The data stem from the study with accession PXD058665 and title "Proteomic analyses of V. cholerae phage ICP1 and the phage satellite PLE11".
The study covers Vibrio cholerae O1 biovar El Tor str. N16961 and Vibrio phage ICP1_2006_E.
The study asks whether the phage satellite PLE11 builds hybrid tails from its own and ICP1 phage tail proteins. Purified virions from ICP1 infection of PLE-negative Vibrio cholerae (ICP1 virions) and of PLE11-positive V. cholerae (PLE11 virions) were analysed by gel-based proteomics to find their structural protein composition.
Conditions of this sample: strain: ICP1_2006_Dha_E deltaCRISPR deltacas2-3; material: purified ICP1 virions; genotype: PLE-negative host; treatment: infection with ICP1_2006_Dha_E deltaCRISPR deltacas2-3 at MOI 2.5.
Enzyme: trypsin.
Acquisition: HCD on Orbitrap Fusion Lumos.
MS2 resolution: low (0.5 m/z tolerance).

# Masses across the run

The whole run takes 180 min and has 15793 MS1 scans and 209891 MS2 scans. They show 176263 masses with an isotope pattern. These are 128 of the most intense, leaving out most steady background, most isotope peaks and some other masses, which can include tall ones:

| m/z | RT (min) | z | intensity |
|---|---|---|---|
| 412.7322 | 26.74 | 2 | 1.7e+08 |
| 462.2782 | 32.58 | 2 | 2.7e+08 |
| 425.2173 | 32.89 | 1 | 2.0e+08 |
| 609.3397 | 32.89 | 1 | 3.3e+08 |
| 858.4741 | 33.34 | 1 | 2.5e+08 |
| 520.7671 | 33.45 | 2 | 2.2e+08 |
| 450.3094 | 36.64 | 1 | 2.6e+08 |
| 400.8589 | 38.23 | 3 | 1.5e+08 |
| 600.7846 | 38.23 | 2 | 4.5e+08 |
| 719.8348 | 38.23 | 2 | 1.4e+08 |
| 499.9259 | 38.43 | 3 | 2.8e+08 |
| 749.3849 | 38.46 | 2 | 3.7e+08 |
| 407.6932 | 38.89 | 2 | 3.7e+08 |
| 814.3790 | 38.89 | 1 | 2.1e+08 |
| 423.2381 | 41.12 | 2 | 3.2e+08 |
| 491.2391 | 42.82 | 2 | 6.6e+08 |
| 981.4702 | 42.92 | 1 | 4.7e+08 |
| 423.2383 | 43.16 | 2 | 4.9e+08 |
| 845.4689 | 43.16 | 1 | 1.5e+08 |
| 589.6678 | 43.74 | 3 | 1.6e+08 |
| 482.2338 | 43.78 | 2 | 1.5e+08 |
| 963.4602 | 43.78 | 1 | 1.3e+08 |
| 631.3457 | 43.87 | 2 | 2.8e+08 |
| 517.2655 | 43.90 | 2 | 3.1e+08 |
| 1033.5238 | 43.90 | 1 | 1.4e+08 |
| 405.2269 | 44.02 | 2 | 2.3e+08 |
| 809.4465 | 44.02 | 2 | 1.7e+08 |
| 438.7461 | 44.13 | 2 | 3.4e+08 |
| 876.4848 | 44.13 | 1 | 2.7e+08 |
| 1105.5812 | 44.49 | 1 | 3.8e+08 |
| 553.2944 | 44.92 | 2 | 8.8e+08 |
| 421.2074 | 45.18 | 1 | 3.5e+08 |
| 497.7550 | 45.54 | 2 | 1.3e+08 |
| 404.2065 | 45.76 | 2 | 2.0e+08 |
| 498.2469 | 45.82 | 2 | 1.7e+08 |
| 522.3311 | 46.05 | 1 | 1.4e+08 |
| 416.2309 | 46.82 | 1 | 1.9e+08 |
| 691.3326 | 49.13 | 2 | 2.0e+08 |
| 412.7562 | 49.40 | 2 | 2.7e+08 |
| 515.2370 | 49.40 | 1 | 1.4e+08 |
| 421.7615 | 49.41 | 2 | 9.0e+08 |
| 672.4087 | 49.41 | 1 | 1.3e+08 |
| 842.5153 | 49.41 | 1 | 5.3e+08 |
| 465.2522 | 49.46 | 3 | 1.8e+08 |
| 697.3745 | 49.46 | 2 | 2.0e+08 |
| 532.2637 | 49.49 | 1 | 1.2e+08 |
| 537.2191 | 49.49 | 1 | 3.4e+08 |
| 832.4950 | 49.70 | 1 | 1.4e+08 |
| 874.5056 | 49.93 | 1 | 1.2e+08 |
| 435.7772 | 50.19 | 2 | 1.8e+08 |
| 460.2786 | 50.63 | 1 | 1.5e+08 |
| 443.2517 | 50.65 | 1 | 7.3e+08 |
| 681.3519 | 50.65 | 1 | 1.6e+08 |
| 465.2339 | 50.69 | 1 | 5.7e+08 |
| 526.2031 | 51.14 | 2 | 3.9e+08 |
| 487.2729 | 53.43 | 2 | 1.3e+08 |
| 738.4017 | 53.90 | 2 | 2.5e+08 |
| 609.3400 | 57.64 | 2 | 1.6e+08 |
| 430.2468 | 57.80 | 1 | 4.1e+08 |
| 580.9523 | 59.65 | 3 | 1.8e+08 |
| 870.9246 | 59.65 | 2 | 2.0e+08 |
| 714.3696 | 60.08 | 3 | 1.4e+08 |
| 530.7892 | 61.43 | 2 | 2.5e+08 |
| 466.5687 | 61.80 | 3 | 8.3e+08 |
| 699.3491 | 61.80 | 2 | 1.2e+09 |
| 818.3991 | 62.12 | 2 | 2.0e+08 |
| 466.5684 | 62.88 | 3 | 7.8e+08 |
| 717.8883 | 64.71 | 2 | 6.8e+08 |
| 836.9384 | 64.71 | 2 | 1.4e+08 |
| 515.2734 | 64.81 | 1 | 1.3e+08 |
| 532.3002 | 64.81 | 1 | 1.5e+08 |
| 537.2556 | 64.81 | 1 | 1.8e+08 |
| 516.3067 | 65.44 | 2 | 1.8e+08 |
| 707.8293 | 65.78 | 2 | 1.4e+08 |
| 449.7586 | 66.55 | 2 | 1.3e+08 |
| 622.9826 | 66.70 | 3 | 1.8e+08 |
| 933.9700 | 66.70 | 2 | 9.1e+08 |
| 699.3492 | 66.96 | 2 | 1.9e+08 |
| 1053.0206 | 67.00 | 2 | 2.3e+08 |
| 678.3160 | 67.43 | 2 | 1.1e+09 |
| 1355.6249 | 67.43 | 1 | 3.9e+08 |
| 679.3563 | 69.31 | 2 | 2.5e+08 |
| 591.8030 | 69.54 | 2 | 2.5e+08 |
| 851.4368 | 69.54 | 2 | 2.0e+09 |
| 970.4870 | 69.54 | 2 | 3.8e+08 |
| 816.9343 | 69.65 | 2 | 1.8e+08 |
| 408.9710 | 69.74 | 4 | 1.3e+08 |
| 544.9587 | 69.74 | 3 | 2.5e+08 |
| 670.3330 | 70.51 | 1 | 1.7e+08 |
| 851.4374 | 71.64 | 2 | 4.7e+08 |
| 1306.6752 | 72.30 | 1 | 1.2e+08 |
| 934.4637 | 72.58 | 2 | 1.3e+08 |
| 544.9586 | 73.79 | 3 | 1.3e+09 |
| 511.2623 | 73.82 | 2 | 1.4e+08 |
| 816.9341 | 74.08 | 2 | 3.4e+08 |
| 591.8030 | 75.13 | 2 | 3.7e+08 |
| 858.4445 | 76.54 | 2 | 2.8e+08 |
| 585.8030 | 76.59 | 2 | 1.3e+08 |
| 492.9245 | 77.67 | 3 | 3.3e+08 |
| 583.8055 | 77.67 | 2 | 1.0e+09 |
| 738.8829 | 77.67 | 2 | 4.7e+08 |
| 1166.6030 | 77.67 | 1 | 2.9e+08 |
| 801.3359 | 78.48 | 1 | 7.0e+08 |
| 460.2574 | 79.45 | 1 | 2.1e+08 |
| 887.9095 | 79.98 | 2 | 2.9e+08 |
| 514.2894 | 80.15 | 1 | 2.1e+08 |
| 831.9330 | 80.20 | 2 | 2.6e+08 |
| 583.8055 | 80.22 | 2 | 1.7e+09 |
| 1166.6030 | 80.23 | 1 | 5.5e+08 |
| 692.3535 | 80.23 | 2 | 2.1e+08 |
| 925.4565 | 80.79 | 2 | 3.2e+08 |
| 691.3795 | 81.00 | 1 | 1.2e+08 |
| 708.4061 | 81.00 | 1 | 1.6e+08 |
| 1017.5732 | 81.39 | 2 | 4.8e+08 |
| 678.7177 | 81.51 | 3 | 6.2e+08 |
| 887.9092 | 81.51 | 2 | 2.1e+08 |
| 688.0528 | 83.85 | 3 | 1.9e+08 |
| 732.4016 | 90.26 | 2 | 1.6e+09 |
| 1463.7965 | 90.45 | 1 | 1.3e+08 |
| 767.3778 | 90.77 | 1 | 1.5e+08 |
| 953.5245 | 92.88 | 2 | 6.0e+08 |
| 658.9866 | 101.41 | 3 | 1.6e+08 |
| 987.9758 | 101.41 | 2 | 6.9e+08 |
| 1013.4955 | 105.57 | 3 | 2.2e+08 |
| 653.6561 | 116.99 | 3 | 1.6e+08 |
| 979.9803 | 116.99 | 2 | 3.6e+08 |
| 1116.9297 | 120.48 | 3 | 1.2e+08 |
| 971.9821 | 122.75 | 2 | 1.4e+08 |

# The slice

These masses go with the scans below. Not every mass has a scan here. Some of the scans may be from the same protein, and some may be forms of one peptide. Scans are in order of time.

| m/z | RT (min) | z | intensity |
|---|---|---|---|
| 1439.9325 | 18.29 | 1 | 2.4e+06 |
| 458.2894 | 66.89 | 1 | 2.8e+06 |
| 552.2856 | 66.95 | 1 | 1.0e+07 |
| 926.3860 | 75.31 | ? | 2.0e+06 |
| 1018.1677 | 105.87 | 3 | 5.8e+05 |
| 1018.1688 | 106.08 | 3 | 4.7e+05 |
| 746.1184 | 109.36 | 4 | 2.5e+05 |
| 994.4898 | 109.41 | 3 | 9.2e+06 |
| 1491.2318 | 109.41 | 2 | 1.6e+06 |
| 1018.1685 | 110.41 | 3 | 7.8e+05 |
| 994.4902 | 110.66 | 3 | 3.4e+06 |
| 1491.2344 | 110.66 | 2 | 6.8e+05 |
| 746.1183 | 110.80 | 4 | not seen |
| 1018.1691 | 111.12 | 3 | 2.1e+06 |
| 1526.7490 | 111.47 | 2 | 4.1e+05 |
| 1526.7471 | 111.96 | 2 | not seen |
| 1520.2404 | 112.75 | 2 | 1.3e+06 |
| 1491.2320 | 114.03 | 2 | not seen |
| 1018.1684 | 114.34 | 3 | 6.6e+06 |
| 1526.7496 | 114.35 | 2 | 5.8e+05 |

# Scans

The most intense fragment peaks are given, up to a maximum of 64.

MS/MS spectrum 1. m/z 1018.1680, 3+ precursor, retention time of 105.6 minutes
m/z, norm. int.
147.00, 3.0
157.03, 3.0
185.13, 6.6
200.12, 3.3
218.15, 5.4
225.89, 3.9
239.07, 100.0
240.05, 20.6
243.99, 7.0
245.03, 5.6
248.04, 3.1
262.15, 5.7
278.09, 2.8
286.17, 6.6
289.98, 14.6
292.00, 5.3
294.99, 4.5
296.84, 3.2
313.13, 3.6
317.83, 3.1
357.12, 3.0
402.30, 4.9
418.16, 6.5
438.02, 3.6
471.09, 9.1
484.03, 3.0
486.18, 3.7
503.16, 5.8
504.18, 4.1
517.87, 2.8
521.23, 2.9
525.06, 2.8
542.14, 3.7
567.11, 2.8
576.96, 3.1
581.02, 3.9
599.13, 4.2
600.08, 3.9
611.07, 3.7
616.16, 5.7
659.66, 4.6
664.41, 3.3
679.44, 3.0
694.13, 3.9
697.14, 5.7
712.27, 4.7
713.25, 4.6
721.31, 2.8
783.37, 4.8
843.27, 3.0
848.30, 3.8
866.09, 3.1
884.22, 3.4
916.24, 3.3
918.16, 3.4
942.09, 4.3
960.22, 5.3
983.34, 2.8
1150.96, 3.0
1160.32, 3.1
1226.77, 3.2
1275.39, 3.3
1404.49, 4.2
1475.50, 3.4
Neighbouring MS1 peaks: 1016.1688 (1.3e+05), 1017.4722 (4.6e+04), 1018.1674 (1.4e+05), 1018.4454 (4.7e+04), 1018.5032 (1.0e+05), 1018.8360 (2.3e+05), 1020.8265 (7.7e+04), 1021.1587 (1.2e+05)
Labelled peaks: none
Candidate: no confident match

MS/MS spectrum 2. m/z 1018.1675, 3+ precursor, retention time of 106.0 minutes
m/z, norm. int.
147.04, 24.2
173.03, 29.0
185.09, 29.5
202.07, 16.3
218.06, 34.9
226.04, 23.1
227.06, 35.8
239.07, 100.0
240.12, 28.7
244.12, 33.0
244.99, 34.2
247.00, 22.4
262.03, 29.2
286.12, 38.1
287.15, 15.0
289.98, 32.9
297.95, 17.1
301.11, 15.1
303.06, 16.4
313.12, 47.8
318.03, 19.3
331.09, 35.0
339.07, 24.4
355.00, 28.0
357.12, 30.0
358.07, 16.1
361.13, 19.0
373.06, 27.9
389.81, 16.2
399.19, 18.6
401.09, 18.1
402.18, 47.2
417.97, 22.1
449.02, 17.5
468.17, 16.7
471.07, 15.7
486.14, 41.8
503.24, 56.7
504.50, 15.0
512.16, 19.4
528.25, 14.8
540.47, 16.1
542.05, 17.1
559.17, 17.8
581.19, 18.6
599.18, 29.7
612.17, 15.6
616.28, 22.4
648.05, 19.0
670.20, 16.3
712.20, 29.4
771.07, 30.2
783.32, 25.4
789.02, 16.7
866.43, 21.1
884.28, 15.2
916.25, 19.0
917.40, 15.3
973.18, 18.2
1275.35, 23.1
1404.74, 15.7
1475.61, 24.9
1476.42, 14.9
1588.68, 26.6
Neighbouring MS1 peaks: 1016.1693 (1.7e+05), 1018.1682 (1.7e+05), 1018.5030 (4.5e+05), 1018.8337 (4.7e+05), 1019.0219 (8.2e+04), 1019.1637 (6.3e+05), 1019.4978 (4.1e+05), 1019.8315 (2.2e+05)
Labelled peaks: none
Candidate: not identified

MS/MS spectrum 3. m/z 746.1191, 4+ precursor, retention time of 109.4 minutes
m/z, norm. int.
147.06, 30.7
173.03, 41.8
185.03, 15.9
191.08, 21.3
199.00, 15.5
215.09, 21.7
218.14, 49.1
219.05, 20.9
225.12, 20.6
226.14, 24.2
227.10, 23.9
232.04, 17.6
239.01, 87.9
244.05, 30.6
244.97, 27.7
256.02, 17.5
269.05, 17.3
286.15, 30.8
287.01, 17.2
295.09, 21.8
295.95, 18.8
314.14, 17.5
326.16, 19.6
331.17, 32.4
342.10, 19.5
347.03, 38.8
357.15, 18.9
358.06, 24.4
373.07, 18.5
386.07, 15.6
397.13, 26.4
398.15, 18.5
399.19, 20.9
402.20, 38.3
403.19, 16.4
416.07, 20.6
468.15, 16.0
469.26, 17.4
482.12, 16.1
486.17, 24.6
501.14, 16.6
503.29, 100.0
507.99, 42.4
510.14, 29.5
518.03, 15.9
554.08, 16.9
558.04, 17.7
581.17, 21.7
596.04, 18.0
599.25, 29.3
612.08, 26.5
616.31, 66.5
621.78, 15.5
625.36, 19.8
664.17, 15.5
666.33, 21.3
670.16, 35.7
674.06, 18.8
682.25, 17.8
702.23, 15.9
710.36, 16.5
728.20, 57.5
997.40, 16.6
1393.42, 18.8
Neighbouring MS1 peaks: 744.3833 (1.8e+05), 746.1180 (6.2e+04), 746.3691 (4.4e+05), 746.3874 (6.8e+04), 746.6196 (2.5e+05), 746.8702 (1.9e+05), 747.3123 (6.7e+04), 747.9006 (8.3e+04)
Labelled peaks:
147.06	y1
218.14	y2
331.17	y3
402.20	y4
503.29	y5
616.31	y6
347.03	b3
510.14	b4
682.25	b6
314.14	y3-17
664.17	b6-18
191.08	a2
482.12	a4
Candidate: DCQYTALLEDKILAEDEDGNEITALAK
Reliability: 99%
Alternatives: none close

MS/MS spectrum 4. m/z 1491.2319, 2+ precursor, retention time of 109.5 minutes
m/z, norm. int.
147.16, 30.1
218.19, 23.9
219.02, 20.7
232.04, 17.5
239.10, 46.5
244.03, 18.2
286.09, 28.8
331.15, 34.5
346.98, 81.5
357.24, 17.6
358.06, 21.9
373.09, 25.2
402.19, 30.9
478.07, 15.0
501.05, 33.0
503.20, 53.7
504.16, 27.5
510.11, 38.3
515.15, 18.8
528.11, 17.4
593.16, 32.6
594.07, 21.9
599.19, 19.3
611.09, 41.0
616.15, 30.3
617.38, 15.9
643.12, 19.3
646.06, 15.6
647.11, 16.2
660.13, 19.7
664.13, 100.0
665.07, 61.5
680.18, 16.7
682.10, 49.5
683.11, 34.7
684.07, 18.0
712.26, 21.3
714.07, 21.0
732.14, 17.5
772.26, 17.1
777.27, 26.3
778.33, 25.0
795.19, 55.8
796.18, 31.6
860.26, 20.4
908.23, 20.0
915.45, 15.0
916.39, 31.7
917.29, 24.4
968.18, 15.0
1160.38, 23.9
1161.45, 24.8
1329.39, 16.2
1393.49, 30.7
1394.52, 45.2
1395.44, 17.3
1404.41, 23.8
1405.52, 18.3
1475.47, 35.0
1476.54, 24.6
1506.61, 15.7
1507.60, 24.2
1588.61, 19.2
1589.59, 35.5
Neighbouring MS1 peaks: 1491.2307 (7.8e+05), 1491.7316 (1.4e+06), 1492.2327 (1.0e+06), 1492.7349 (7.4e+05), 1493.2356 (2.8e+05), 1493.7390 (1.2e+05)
The same neutral mass as scan 3, in a different charge state and at about the same time. Recurring here: that scan's b4, b6, y1, y2, y3, y4, y5 and y6.
Labelled peaks:
147.16	y1
218.19	y2
331.15	y3
402.19	y4
503.20	y5
616.15	y6
916.39	y9
1160.38	y11
1404.41	y13
1475.47	y14
1588.61	y15
915.45	y17^2
346.98	b3
510.11	b4
611.09	b5
682.10	b6
795.19	b7
908.23	b8
1393.49	b12
1506.61	b13
599.19	y6-17
593.16	b5-18
664.13	b6-18
777.27	b7-18
796.18	b7 13C
1405.52	y13 13C
1476.54	y14 13C
Candidate: DCQYTALLEDKILAEDEDGNEITALAK
Reliability: 99%
Alternatives: none close

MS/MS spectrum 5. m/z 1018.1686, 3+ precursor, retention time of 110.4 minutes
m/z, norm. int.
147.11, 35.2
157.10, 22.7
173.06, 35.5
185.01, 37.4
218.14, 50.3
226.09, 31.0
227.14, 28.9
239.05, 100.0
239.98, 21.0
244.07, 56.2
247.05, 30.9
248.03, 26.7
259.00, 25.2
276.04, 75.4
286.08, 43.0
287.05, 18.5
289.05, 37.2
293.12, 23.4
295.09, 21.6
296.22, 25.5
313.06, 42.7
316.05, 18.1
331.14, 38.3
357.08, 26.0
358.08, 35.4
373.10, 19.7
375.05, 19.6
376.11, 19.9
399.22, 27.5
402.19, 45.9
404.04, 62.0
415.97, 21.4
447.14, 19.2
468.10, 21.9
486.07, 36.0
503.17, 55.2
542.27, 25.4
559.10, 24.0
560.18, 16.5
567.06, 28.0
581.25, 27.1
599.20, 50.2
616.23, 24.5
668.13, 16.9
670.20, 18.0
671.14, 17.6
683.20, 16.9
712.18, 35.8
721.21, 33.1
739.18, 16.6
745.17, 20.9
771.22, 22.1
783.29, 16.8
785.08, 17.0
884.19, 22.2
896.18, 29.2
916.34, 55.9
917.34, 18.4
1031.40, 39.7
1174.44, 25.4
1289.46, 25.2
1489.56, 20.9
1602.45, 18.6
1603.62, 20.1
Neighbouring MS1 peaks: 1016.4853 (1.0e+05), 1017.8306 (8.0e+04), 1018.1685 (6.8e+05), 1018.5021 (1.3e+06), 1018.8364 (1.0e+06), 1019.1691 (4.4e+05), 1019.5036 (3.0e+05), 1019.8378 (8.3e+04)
Labelled peaks: none
Candidate: no peptide assigned

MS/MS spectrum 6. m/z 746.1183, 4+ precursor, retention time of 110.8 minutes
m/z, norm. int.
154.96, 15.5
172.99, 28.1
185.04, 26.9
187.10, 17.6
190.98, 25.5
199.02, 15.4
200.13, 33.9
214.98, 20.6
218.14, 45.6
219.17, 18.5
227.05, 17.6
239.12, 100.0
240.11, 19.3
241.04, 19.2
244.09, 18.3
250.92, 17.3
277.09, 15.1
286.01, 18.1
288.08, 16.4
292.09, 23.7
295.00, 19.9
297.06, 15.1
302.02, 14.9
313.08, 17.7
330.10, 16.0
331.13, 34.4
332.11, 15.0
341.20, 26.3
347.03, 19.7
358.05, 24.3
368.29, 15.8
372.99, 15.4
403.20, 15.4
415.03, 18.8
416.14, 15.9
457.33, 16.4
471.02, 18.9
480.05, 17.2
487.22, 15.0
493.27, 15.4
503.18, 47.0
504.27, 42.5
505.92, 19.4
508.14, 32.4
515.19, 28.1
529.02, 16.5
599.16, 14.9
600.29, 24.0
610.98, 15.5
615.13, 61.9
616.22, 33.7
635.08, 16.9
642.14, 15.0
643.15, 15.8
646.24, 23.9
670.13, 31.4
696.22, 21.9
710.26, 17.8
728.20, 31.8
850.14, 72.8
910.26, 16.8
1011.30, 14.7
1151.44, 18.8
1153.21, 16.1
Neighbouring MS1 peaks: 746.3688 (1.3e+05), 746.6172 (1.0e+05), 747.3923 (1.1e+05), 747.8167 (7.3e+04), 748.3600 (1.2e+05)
Same precursor as scan 3. Recurring here: that scan's b3, y2, y3 and y5.
Labelled peaks:
218.14	y2
331.13	y3
503.18	y5
347.03	b3
200.13	y2-18
313.08	y3-18
190.98	a2
Candidate: DCQYTALLEDKILAEDEDGNEITALAK
Reliability: 90%
Alternatives: none close

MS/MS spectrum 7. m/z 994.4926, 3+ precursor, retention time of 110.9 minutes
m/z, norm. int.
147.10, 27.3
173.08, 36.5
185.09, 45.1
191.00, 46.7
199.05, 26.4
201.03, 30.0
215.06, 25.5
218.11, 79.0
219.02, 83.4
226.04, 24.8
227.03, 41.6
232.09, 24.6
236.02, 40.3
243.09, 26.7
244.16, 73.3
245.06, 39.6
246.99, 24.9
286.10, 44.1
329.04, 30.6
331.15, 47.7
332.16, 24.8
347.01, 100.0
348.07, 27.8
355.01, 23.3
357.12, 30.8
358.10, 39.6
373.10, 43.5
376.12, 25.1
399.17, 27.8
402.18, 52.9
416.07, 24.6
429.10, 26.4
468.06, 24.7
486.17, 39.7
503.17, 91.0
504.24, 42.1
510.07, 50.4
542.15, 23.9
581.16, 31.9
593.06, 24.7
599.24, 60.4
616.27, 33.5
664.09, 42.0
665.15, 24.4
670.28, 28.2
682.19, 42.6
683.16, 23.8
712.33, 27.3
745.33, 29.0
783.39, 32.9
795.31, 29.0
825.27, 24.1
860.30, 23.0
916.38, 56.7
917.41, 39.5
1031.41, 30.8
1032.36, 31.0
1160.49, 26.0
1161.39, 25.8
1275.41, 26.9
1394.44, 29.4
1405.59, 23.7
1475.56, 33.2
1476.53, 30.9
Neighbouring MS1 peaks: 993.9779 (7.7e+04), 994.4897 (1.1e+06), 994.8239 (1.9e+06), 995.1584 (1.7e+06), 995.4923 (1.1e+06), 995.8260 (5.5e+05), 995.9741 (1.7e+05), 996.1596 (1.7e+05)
Same neutral mass as scan 4, in a different charge state. Shared peaks include that scan's y2, y3, y4, y5, y6, y9, y11 and y14.
Labelled peaks:
147.10	y1
218.11	y2
331.15	y3
402.18	y4
503.17	y5
616.27	y6
745.33	y7
373.10	y7^2
916.38	y9
1031.41	y10
1160.49	y11
1275.41	y12
1475.56	y14
219.02	b2
347.01	b3
510.07	b4
682.19	b6
329.04	b3-18
593.06	b5-18
191.00	a2
201.03	y2-17 or b2-18
795.31	b7 or y15^2
683.16	b6 13C
917.41	y9 13C
1476.53	y14 13C
Candidate: DCQYTALLEDKILAEDEDGNEITALAK
Reliability: 99%
Alternatives: none close

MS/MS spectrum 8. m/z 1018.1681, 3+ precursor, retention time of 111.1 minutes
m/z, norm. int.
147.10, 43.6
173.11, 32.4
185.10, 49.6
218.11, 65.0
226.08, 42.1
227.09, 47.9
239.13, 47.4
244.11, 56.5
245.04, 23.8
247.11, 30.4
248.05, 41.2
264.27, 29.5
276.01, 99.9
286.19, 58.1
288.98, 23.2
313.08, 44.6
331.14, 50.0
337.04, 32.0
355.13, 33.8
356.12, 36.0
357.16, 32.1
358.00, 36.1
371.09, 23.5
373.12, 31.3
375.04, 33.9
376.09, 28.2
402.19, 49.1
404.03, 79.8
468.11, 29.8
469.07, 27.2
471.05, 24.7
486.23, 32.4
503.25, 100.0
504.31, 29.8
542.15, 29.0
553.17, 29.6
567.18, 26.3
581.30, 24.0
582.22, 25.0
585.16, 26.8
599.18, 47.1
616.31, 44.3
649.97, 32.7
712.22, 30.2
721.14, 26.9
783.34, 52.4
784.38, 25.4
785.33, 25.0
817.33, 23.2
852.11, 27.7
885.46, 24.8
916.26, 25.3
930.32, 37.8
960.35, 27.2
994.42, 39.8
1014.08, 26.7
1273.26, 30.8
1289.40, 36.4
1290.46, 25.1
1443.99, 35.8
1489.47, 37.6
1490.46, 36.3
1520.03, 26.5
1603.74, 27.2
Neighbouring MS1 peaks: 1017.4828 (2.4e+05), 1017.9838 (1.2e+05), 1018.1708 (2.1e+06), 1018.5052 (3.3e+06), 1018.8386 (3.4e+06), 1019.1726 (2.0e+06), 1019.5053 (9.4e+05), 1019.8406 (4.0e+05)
Labelled peaks: none
Candidate: unidentified

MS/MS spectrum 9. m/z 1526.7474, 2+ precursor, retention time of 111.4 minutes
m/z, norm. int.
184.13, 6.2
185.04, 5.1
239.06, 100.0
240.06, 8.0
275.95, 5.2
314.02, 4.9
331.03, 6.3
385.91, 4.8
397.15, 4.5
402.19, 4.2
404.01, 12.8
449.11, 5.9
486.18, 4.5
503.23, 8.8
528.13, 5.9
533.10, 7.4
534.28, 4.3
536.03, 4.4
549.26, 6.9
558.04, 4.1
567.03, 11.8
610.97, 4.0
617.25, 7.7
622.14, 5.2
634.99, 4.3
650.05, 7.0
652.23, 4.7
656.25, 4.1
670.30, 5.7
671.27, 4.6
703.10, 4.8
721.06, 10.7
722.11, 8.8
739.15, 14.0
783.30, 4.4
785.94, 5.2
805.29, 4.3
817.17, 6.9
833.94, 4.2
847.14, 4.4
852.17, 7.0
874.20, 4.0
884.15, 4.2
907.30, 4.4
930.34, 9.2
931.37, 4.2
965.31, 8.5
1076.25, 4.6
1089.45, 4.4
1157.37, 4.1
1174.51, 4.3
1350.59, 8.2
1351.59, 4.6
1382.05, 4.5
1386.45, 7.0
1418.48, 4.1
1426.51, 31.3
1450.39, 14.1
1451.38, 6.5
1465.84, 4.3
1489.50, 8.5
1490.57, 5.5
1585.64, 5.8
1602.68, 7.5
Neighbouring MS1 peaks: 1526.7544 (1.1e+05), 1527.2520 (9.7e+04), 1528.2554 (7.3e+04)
Relative to scan 7, the neutral mass is about 71.02 Da heavier. The peaks in common include that scan's y3, y4 and y5.
Labelled peaks:
331.03	y3
402.19	y4
503.23	y5
930.34	y9
1174.51	y11
1418.48	y13
1489.50	y14
1602.68	y15
275.95	b2
404.01	b3
567.03	b4
739.15	b6
852.17	b7
965.31	b8
1450.39	b12
314.02	y3-17
486.18	y5-17
1585.64	y15-17
385.91	b3-18
650.05	b5-18
721.06	b6-18
1076.25	b9-18
931.37	y9 13C
1451.38	b12 13C
1490.57	y14 13C
Candidate: DC[Carbamidomethyl]QYTALLEDKILAEDEDGNE[Methyl]ITALAK
Reliability: 70%
Alternatives: DC[Carbamidomethyl]QYTALLEDKILAEDE[Methyl]DGNEITALAK (prob. 10%)
Same sequence; the site is what is uncertain.

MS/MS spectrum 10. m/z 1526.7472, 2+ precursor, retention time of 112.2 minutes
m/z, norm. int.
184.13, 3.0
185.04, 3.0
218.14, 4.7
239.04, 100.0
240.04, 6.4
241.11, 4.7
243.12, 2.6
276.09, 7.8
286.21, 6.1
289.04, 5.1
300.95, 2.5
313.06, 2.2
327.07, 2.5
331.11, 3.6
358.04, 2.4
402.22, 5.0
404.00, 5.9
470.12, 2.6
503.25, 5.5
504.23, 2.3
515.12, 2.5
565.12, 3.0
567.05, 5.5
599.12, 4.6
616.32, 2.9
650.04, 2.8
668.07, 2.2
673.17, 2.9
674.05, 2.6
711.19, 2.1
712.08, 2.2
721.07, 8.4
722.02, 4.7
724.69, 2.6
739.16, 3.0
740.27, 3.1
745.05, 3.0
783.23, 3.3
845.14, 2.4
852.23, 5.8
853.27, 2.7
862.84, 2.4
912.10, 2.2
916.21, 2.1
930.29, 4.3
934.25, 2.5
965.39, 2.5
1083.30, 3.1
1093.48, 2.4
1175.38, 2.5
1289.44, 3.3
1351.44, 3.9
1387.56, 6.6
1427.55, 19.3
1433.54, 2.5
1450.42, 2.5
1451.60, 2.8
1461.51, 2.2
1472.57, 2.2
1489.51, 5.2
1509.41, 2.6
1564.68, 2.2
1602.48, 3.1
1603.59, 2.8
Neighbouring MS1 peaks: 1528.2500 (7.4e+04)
Labelled peaks:
218.14	y2
331.11	y3
402.22	y4
503.25	y5
616.32	y6
930.29	y9
1289.44	y12
1489.51	y14
276.09	b2
404.00	b3
567.05	b4
668.07	b5
739.16	b6
852.23	b7
965.39	b8
1450.42	b12
313.06	y3-18
1472.57	y14-17
650.04	b5-18
721.07	b6-18
1433.54	b12-17
711.19	a6
504.23	y5 13C
853.27	b7 13C
1451.60	b12 13C
Candidate: DC[Carbamidomethyl]QYTALLEDKILAEDEDGNE[Methyl]ITALAK
Reliability: 30%
Alternatives: DC[Carbamidomethyl]QYTALLEDKILAEDE[Methyl]DGNEITALAK (prob. 25%); DC[Carbamidomethyl]QYTALLEDKILAED[Methyl]EDGNEITALAK (prob. 10%); DC[Carbamidomethyl]QYTALLEDKILAEDED[Methyl]GNEITALAK (prob. 10%)
Same sequence; the site is what is uncertain.

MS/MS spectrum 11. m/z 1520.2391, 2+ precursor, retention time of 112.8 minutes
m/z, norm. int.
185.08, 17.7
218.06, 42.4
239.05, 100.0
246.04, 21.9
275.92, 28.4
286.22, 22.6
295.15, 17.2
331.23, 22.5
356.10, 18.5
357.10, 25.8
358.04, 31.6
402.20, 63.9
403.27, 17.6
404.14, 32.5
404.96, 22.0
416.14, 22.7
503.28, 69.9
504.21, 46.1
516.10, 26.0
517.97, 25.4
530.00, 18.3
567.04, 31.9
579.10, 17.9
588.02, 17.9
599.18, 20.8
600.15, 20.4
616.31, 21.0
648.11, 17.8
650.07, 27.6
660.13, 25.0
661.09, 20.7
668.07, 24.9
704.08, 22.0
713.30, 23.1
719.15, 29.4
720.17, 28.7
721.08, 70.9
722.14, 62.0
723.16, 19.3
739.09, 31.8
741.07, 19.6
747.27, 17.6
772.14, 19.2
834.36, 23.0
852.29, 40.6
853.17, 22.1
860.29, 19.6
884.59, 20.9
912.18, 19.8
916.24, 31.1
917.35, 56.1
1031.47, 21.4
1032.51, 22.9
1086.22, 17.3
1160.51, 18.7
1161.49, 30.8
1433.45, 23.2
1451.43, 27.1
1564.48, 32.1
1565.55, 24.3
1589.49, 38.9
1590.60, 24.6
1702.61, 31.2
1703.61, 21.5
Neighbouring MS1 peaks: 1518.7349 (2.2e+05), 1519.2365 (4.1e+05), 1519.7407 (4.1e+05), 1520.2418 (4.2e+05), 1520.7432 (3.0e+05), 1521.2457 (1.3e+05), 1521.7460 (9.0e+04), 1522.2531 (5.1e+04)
Compared with scan 7, the neutral mass is about 58.01 Da heavier. The peaks in common include scan 7's y2, y3, y4, y5 and y6.
Labelled peaks:
218.06	y2
331.23	y3
402.20	y4
503.28	y5
616.31	y6
860.29	y8
917.35	y9
1032.51	y10
1161.49	y11
1589.49	y15
1702.61	y16
916.24	y17^2
275.92	b2
404.14	b3
567.04	b4
668.07	b5
739.09	b6
852.29	b7
599.18	y6-17
650.07	b5-18
721.08	b6-18
834.36	b7-18
1433.45	b12-17
403.27	y4 13C
853.17	b7 13C
1590.60	y15 13C
1703.61	y16 13C
Candidate: DC[Carbamidomethyl]QYTALLEDKILAEDEDGN[Deamidated]EITALAK
Reliability: 80%
Alternatives: none close

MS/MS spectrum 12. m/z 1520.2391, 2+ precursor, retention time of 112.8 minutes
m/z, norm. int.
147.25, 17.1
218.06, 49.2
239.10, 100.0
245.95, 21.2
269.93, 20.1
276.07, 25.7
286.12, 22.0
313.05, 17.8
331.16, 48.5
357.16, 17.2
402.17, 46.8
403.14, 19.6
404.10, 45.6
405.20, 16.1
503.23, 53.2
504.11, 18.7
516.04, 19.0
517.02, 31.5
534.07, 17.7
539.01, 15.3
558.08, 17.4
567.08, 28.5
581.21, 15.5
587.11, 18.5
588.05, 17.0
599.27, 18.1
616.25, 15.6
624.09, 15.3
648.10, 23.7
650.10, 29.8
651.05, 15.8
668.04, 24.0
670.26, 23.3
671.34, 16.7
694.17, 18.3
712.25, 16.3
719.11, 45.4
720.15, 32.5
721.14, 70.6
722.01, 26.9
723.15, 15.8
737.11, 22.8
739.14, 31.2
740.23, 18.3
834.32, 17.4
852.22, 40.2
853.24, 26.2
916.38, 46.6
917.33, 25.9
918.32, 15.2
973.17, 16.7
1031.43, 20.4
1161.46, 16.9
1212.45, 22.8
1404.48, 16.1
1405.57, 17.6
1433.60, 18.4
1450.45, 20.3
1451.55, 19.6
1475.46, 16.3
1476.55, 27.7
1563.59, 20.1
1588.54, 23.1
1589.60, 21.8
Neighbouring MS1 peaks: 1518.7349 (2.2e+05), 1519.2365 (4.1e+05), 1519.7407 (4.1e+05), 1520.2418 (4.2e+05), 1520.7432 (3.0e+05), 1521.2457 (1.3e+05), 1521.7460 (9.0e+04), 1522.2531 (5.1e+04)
Labelled peaks:
218.06	y2
331.16	y3
402.17	y4
503.23	y5
616.25	y6
916.38	y9
1031.43	y10
1404.48	y13
1475.46	y14
1588.54	y15
973.17	y18^2
276.07	b2
404.10	b3
567.08	b4
668.04	b5
739.14	b6
852.22	b7
1450.45	b12
1563.59	b13
313.05	y3-18
599.27	y6-17
650.10	b5-18
721.14	b6-18
834.32	b7-18
1433.60	b12-17
539.01	a4
405.20	b3 13C
504.11	y5 13C
722.01	b6-18 13C
740.23	b6 13C
853.24	b7 13C
917.33	y9 13C
1405.57	y13 13C
1451.55	b12 13C
1589.60	y15 13C
Candidate: DC[Carbamidomethyl]QYTALLEDKILAEDEDGNEITALAK as its M+1 isotope
Reliability: 75%
Alternatives: none close

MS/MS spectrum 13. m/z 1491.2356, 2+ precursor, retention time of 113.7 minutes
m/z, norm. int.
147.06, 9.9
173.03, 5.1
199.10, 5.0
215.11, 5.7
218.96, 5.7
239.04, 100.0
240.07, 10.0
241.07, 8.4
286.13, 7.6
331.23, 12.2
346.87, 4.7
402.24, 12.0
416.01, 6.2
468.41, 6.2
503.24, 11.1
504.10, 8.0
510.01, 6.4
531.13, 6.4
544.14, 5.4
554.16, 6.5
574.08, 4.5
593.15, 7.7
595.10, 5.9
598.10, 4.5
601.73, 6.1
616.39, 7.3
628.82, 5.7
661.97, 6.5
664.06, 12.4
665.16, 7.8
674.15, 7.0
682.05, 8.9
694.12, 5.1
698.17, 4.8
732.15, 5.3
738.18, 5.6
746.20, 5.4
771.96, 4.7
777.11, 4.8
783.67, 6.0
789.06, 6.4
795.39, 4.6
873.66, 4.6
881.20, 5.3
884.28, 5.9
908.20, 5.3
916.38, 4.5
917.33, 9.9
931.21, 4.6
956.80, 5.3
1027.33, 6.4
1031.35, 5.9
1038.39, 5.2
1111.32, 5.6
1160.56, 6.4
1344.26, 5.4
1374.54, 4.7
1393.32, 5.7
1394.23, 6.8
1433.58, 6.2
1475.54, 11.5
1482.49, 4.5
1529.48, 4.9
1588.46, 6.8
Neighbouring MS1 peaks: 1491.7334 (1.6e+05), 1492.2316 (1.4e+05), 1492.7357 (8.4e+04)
Same neutral mass as scan 7, at another charge, but 3 min later. The peaks in common include that scan's y3, y4, y5, y6, y9, y10, y11 and y14.
Labelled peaks:
147.06	y1
331.23	y3
402.24	y4
503.24	y5
616.39	y6
916.38	y9
1031.35	y10
1160.56	y11
1475.54	y14
218.96	b2
346.87	b3
510.01	b4
682.05	b6
795.39	b7
908.20	b8
593.15	b5-18
664.06	b6-18
777.11	b7-18
Candidate: DCQYTALLEDKILAEDEDGNEITALAK
Reliability: 99%
Alternatives: none close

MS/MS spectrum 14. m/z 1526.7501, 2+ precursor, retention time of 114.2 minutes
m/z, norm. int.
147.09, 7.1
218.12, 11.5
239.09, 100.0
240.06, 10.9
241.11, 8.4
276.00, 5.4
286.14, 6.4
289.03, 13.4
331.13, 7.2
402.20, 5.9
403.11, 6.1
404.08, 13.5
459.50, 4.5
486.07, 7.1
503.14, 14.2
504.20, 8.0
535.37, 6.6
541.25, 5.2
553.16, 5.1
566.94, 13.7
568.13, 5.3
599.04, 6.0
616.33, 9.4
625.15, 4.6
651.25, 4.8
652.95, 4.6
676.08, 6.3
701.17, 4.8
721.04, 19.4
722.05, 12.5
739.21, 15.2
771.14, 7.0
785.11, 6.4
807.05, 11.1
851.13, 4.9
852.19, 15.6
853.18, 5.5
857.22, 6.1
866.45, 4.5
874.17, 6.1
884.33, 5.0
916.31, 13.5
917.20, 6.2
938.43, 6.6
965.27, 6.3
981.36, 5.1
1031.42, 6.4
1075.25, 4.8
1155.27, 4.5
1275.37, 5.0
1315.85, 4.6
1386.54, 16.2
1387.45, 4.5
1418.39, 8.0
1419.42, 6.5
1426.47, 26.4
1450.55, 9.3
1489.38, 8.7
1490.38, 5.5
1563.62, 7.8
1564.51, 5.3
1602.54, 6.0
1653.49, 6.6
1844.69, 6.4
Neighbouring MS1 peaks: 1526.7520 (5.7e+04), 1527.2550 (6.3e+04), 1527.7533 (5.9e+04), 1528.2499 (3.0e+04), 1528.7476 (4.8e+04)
Against scan 13, the neutral mass is about 71.03 Da heavier. The peaks in common include that scan's y1, y3, y4, y5, y6, y9 and y10.
Labelled peaks:
147.09	y1
218.12	y2
331.13	y3
402.20	y4
503.14	y5
616.33	y6
916.31	y9
1031.42	y10
1275.37	y12
1418.39	y13
1489.38	y14
1602.54	y15
276.00	b2
404.08	b3
566.94	b4
739.21	b6
852.19	b7
965.27	b8
1450.55	b12
1563.62	b13
486.07	y5-17
651.25	b5-17
721.04	b6-18
568.13	b4 13C
853.18	b7 13C
917.20	y9 13C
1419.42	y13 13C
1490.38	y14 13C
1564.51	b13 13C
Candidate: DC[Carbamidomethyl]QYTALLEDKILAE[Methyl]DEDGNEITALAK
Reliability: 50%
Alternatives: DC[Carbamidomethyl]QYTALLEDKILAEDE[Methyl]DGNEITALAK (prob. 25%); DC[Carbamidomethyl]QYTALLEDKILAED[Methyl]EDGNEITALAK (prob. 10%)
Same sequence; the site is what is uncertain.

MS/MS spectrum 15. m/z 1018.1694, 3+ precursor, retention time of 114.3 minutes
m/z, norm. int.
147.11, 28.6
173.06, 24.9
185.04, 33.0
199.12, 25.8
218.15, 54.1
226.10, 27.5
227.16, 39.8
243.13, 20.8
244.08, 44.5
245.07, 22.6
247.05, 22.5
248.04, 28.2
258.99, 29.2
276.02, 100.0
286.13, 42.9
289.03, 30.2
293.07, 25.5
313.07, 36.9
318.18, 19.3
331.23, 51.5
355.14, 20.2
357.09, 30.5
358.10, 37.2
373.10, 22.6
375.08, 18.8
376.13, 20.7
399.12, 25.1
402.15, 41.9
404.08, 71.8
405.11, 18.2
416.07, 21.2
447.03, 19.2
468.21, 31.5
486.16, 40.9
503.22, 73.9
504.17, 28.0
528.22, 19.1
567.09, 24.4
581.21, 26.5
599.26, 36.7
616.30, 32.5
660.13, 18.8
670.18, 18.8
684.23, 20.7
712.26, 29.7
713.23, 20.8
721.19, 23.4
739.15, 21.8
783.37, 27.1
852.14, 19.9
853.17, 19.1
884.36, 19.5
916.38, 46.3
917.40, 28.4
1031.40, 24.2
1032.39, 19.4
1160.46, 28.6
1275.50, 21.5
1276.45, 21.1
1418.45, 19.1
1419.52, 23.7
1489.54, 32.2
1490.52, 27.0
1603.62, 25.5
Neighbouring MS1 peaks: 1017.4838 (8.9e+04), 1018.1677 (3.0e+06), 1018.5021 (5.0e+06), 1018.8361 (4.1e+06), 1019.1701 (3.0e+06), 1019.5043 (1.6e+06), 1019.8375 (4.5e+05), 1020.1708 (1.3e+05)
Relative to scan 13, this peptide measures about 71.03 Da heavier. Shared peaks include that scan's y1, y3, y4, y5, y6, y9, y10 and y11.
Labelled peaks:
147.11	y1
218.15	y2
331.23	y3
402.15	y4
503.22	y5
616.30	y6
373.10	y7^2
916.38	y9
1031.40	y10
1160.46	y11
1275.50	y12
1489.54	y14
276.02	b2
404.08	b3
567.09	b4
739.15	b6
852.14	b7
313.07	y3-18
486.16	y5-17
599.26	y6-17
721.19	b6-18
248.04	a2
376.13	a3
1418.45	y13 or b25^2
405.11	b3 13C
504.17	y5 13C
917.40	y9 13C
1032.39	y10 13C
1276.45	y12 13C
1490.52	y14 13C
Candidate: DC[Carbamidomethyl]QYTALLEDKILAE[Methyl]DEDGNEITALAK
Reliability: 60%
Alternatives: DC[Carbamidomethyl]QYTALLE[Methyl]DKILAEDEDGNEITALAK (prob. 10%); DC[Carbamidomethyl]QYTALLEDKILAED[Methyl]EDGNEITALAK (prob. 5%); DC[Carbamidomethyl]QYTALLED[Methyl]KILAEDEDGNEITALAK (prob. 5%)
Same sequence; the site is what is uncertain.

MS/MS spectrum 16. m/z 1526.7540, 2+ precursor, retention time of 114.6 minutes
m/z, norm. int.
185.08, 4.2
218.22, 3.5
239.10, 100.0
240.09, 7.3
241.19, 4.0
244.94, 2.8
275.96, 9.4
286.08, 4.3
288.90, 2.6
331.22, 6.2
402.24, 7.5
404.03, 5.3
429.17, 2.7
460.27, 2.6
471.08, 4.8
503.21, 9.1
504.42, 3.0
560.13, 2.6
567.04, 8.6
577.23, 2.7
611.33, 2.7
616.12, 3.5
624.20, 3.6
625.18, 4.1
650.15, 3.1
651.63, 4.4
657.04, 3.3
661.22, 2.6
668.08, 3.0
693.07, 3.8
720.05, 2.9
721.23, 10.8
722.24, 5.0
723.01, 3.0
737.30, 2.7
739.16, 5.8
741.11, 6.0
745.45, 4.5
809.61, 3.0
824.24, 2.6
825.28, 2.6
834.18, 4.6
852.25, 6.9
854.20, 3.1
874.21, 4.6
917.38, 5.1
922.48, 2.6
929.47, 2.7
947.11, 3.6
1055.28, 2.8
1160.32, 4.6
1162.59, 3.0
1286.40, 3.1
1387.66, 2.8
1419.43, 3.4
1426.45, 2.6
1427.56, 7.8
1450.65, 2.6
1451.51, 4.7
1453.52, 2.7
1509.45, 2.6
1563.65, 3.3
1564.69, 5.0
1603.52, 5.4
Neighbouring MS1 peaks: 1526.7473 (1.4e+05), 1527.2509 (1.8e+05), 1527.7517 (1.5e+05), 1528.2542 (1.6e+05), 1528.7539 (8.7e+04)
Labelled peaks: none
Candidate: no reliable match

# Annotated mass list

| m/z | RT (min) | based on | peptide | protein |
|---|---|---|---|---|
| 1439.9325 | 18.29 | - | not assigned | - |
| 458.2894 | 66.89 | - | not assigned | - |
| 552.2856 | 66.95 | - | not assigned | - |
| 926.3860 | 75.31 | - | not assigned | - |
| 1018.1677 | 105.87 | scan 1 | not assigned | - |
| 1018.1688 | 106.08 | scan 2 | not assigned | - |
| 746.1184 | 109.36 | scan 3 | DCQYTALLEDKILAEDEDGNEITALAK | ORF122 |
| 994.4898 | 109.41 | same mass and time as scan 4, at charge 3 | DCQYTALLEDKILAEDEDGNEITALAK | ORF122 |
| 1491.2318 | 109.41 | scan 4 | DCQYTALLEDKILAEDEDGNEITALAK | ORF122 |
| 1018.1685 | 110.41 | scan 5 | not assigned | - |
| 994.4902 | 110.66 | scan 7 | DCQYTALLEDKILAEDEDGNEITALAK | ORF122 |
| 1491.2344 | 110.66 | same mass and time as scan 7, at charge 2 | DCQYTALLEDKILAEDEDGNEITALAK | ORF122 |
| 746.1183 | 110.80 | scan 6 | DCQYTALLEDKILAEDEDGNEITALAK | ORF122 |
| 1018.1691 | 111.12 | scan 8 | not assigned | - |
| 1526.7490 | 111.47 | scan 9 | DC[Carbamidomethyl]QYTALLEDKILAEDEDGNE[Methyl]ITALAK (uncertain) | ORF122, if the peptide is right |
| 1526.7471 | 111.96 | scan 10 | DC[Carbamidomethyl]QYTALLEDKILAEDEDGNE[Methyl]ITALAK (only a guess) | ORF122, if the peptide is right |
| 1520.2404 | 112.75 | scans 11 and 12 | DC[Carbamidomethyl]QYTALLEDKILAEDEDGN[Deamidated]EITALAK (uncertain) | ORF122, if the peptide is right |
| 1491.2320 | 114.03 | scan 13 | DCQYTALLEDKILAEDEDGNEITALAK | ORF122 |
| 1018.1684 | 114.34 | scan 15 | DC[Carbamidomethyl]QYTALLEDKILAE[Methyl]DEDGNEITALAK (site uncertain) | ORF122 |
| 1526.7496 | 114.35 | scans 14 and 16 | DC[Carbamidomethyl]QYTALLEDKILAE[Methyl]DEDGNEITALAK (site uncertain) | ORF122 |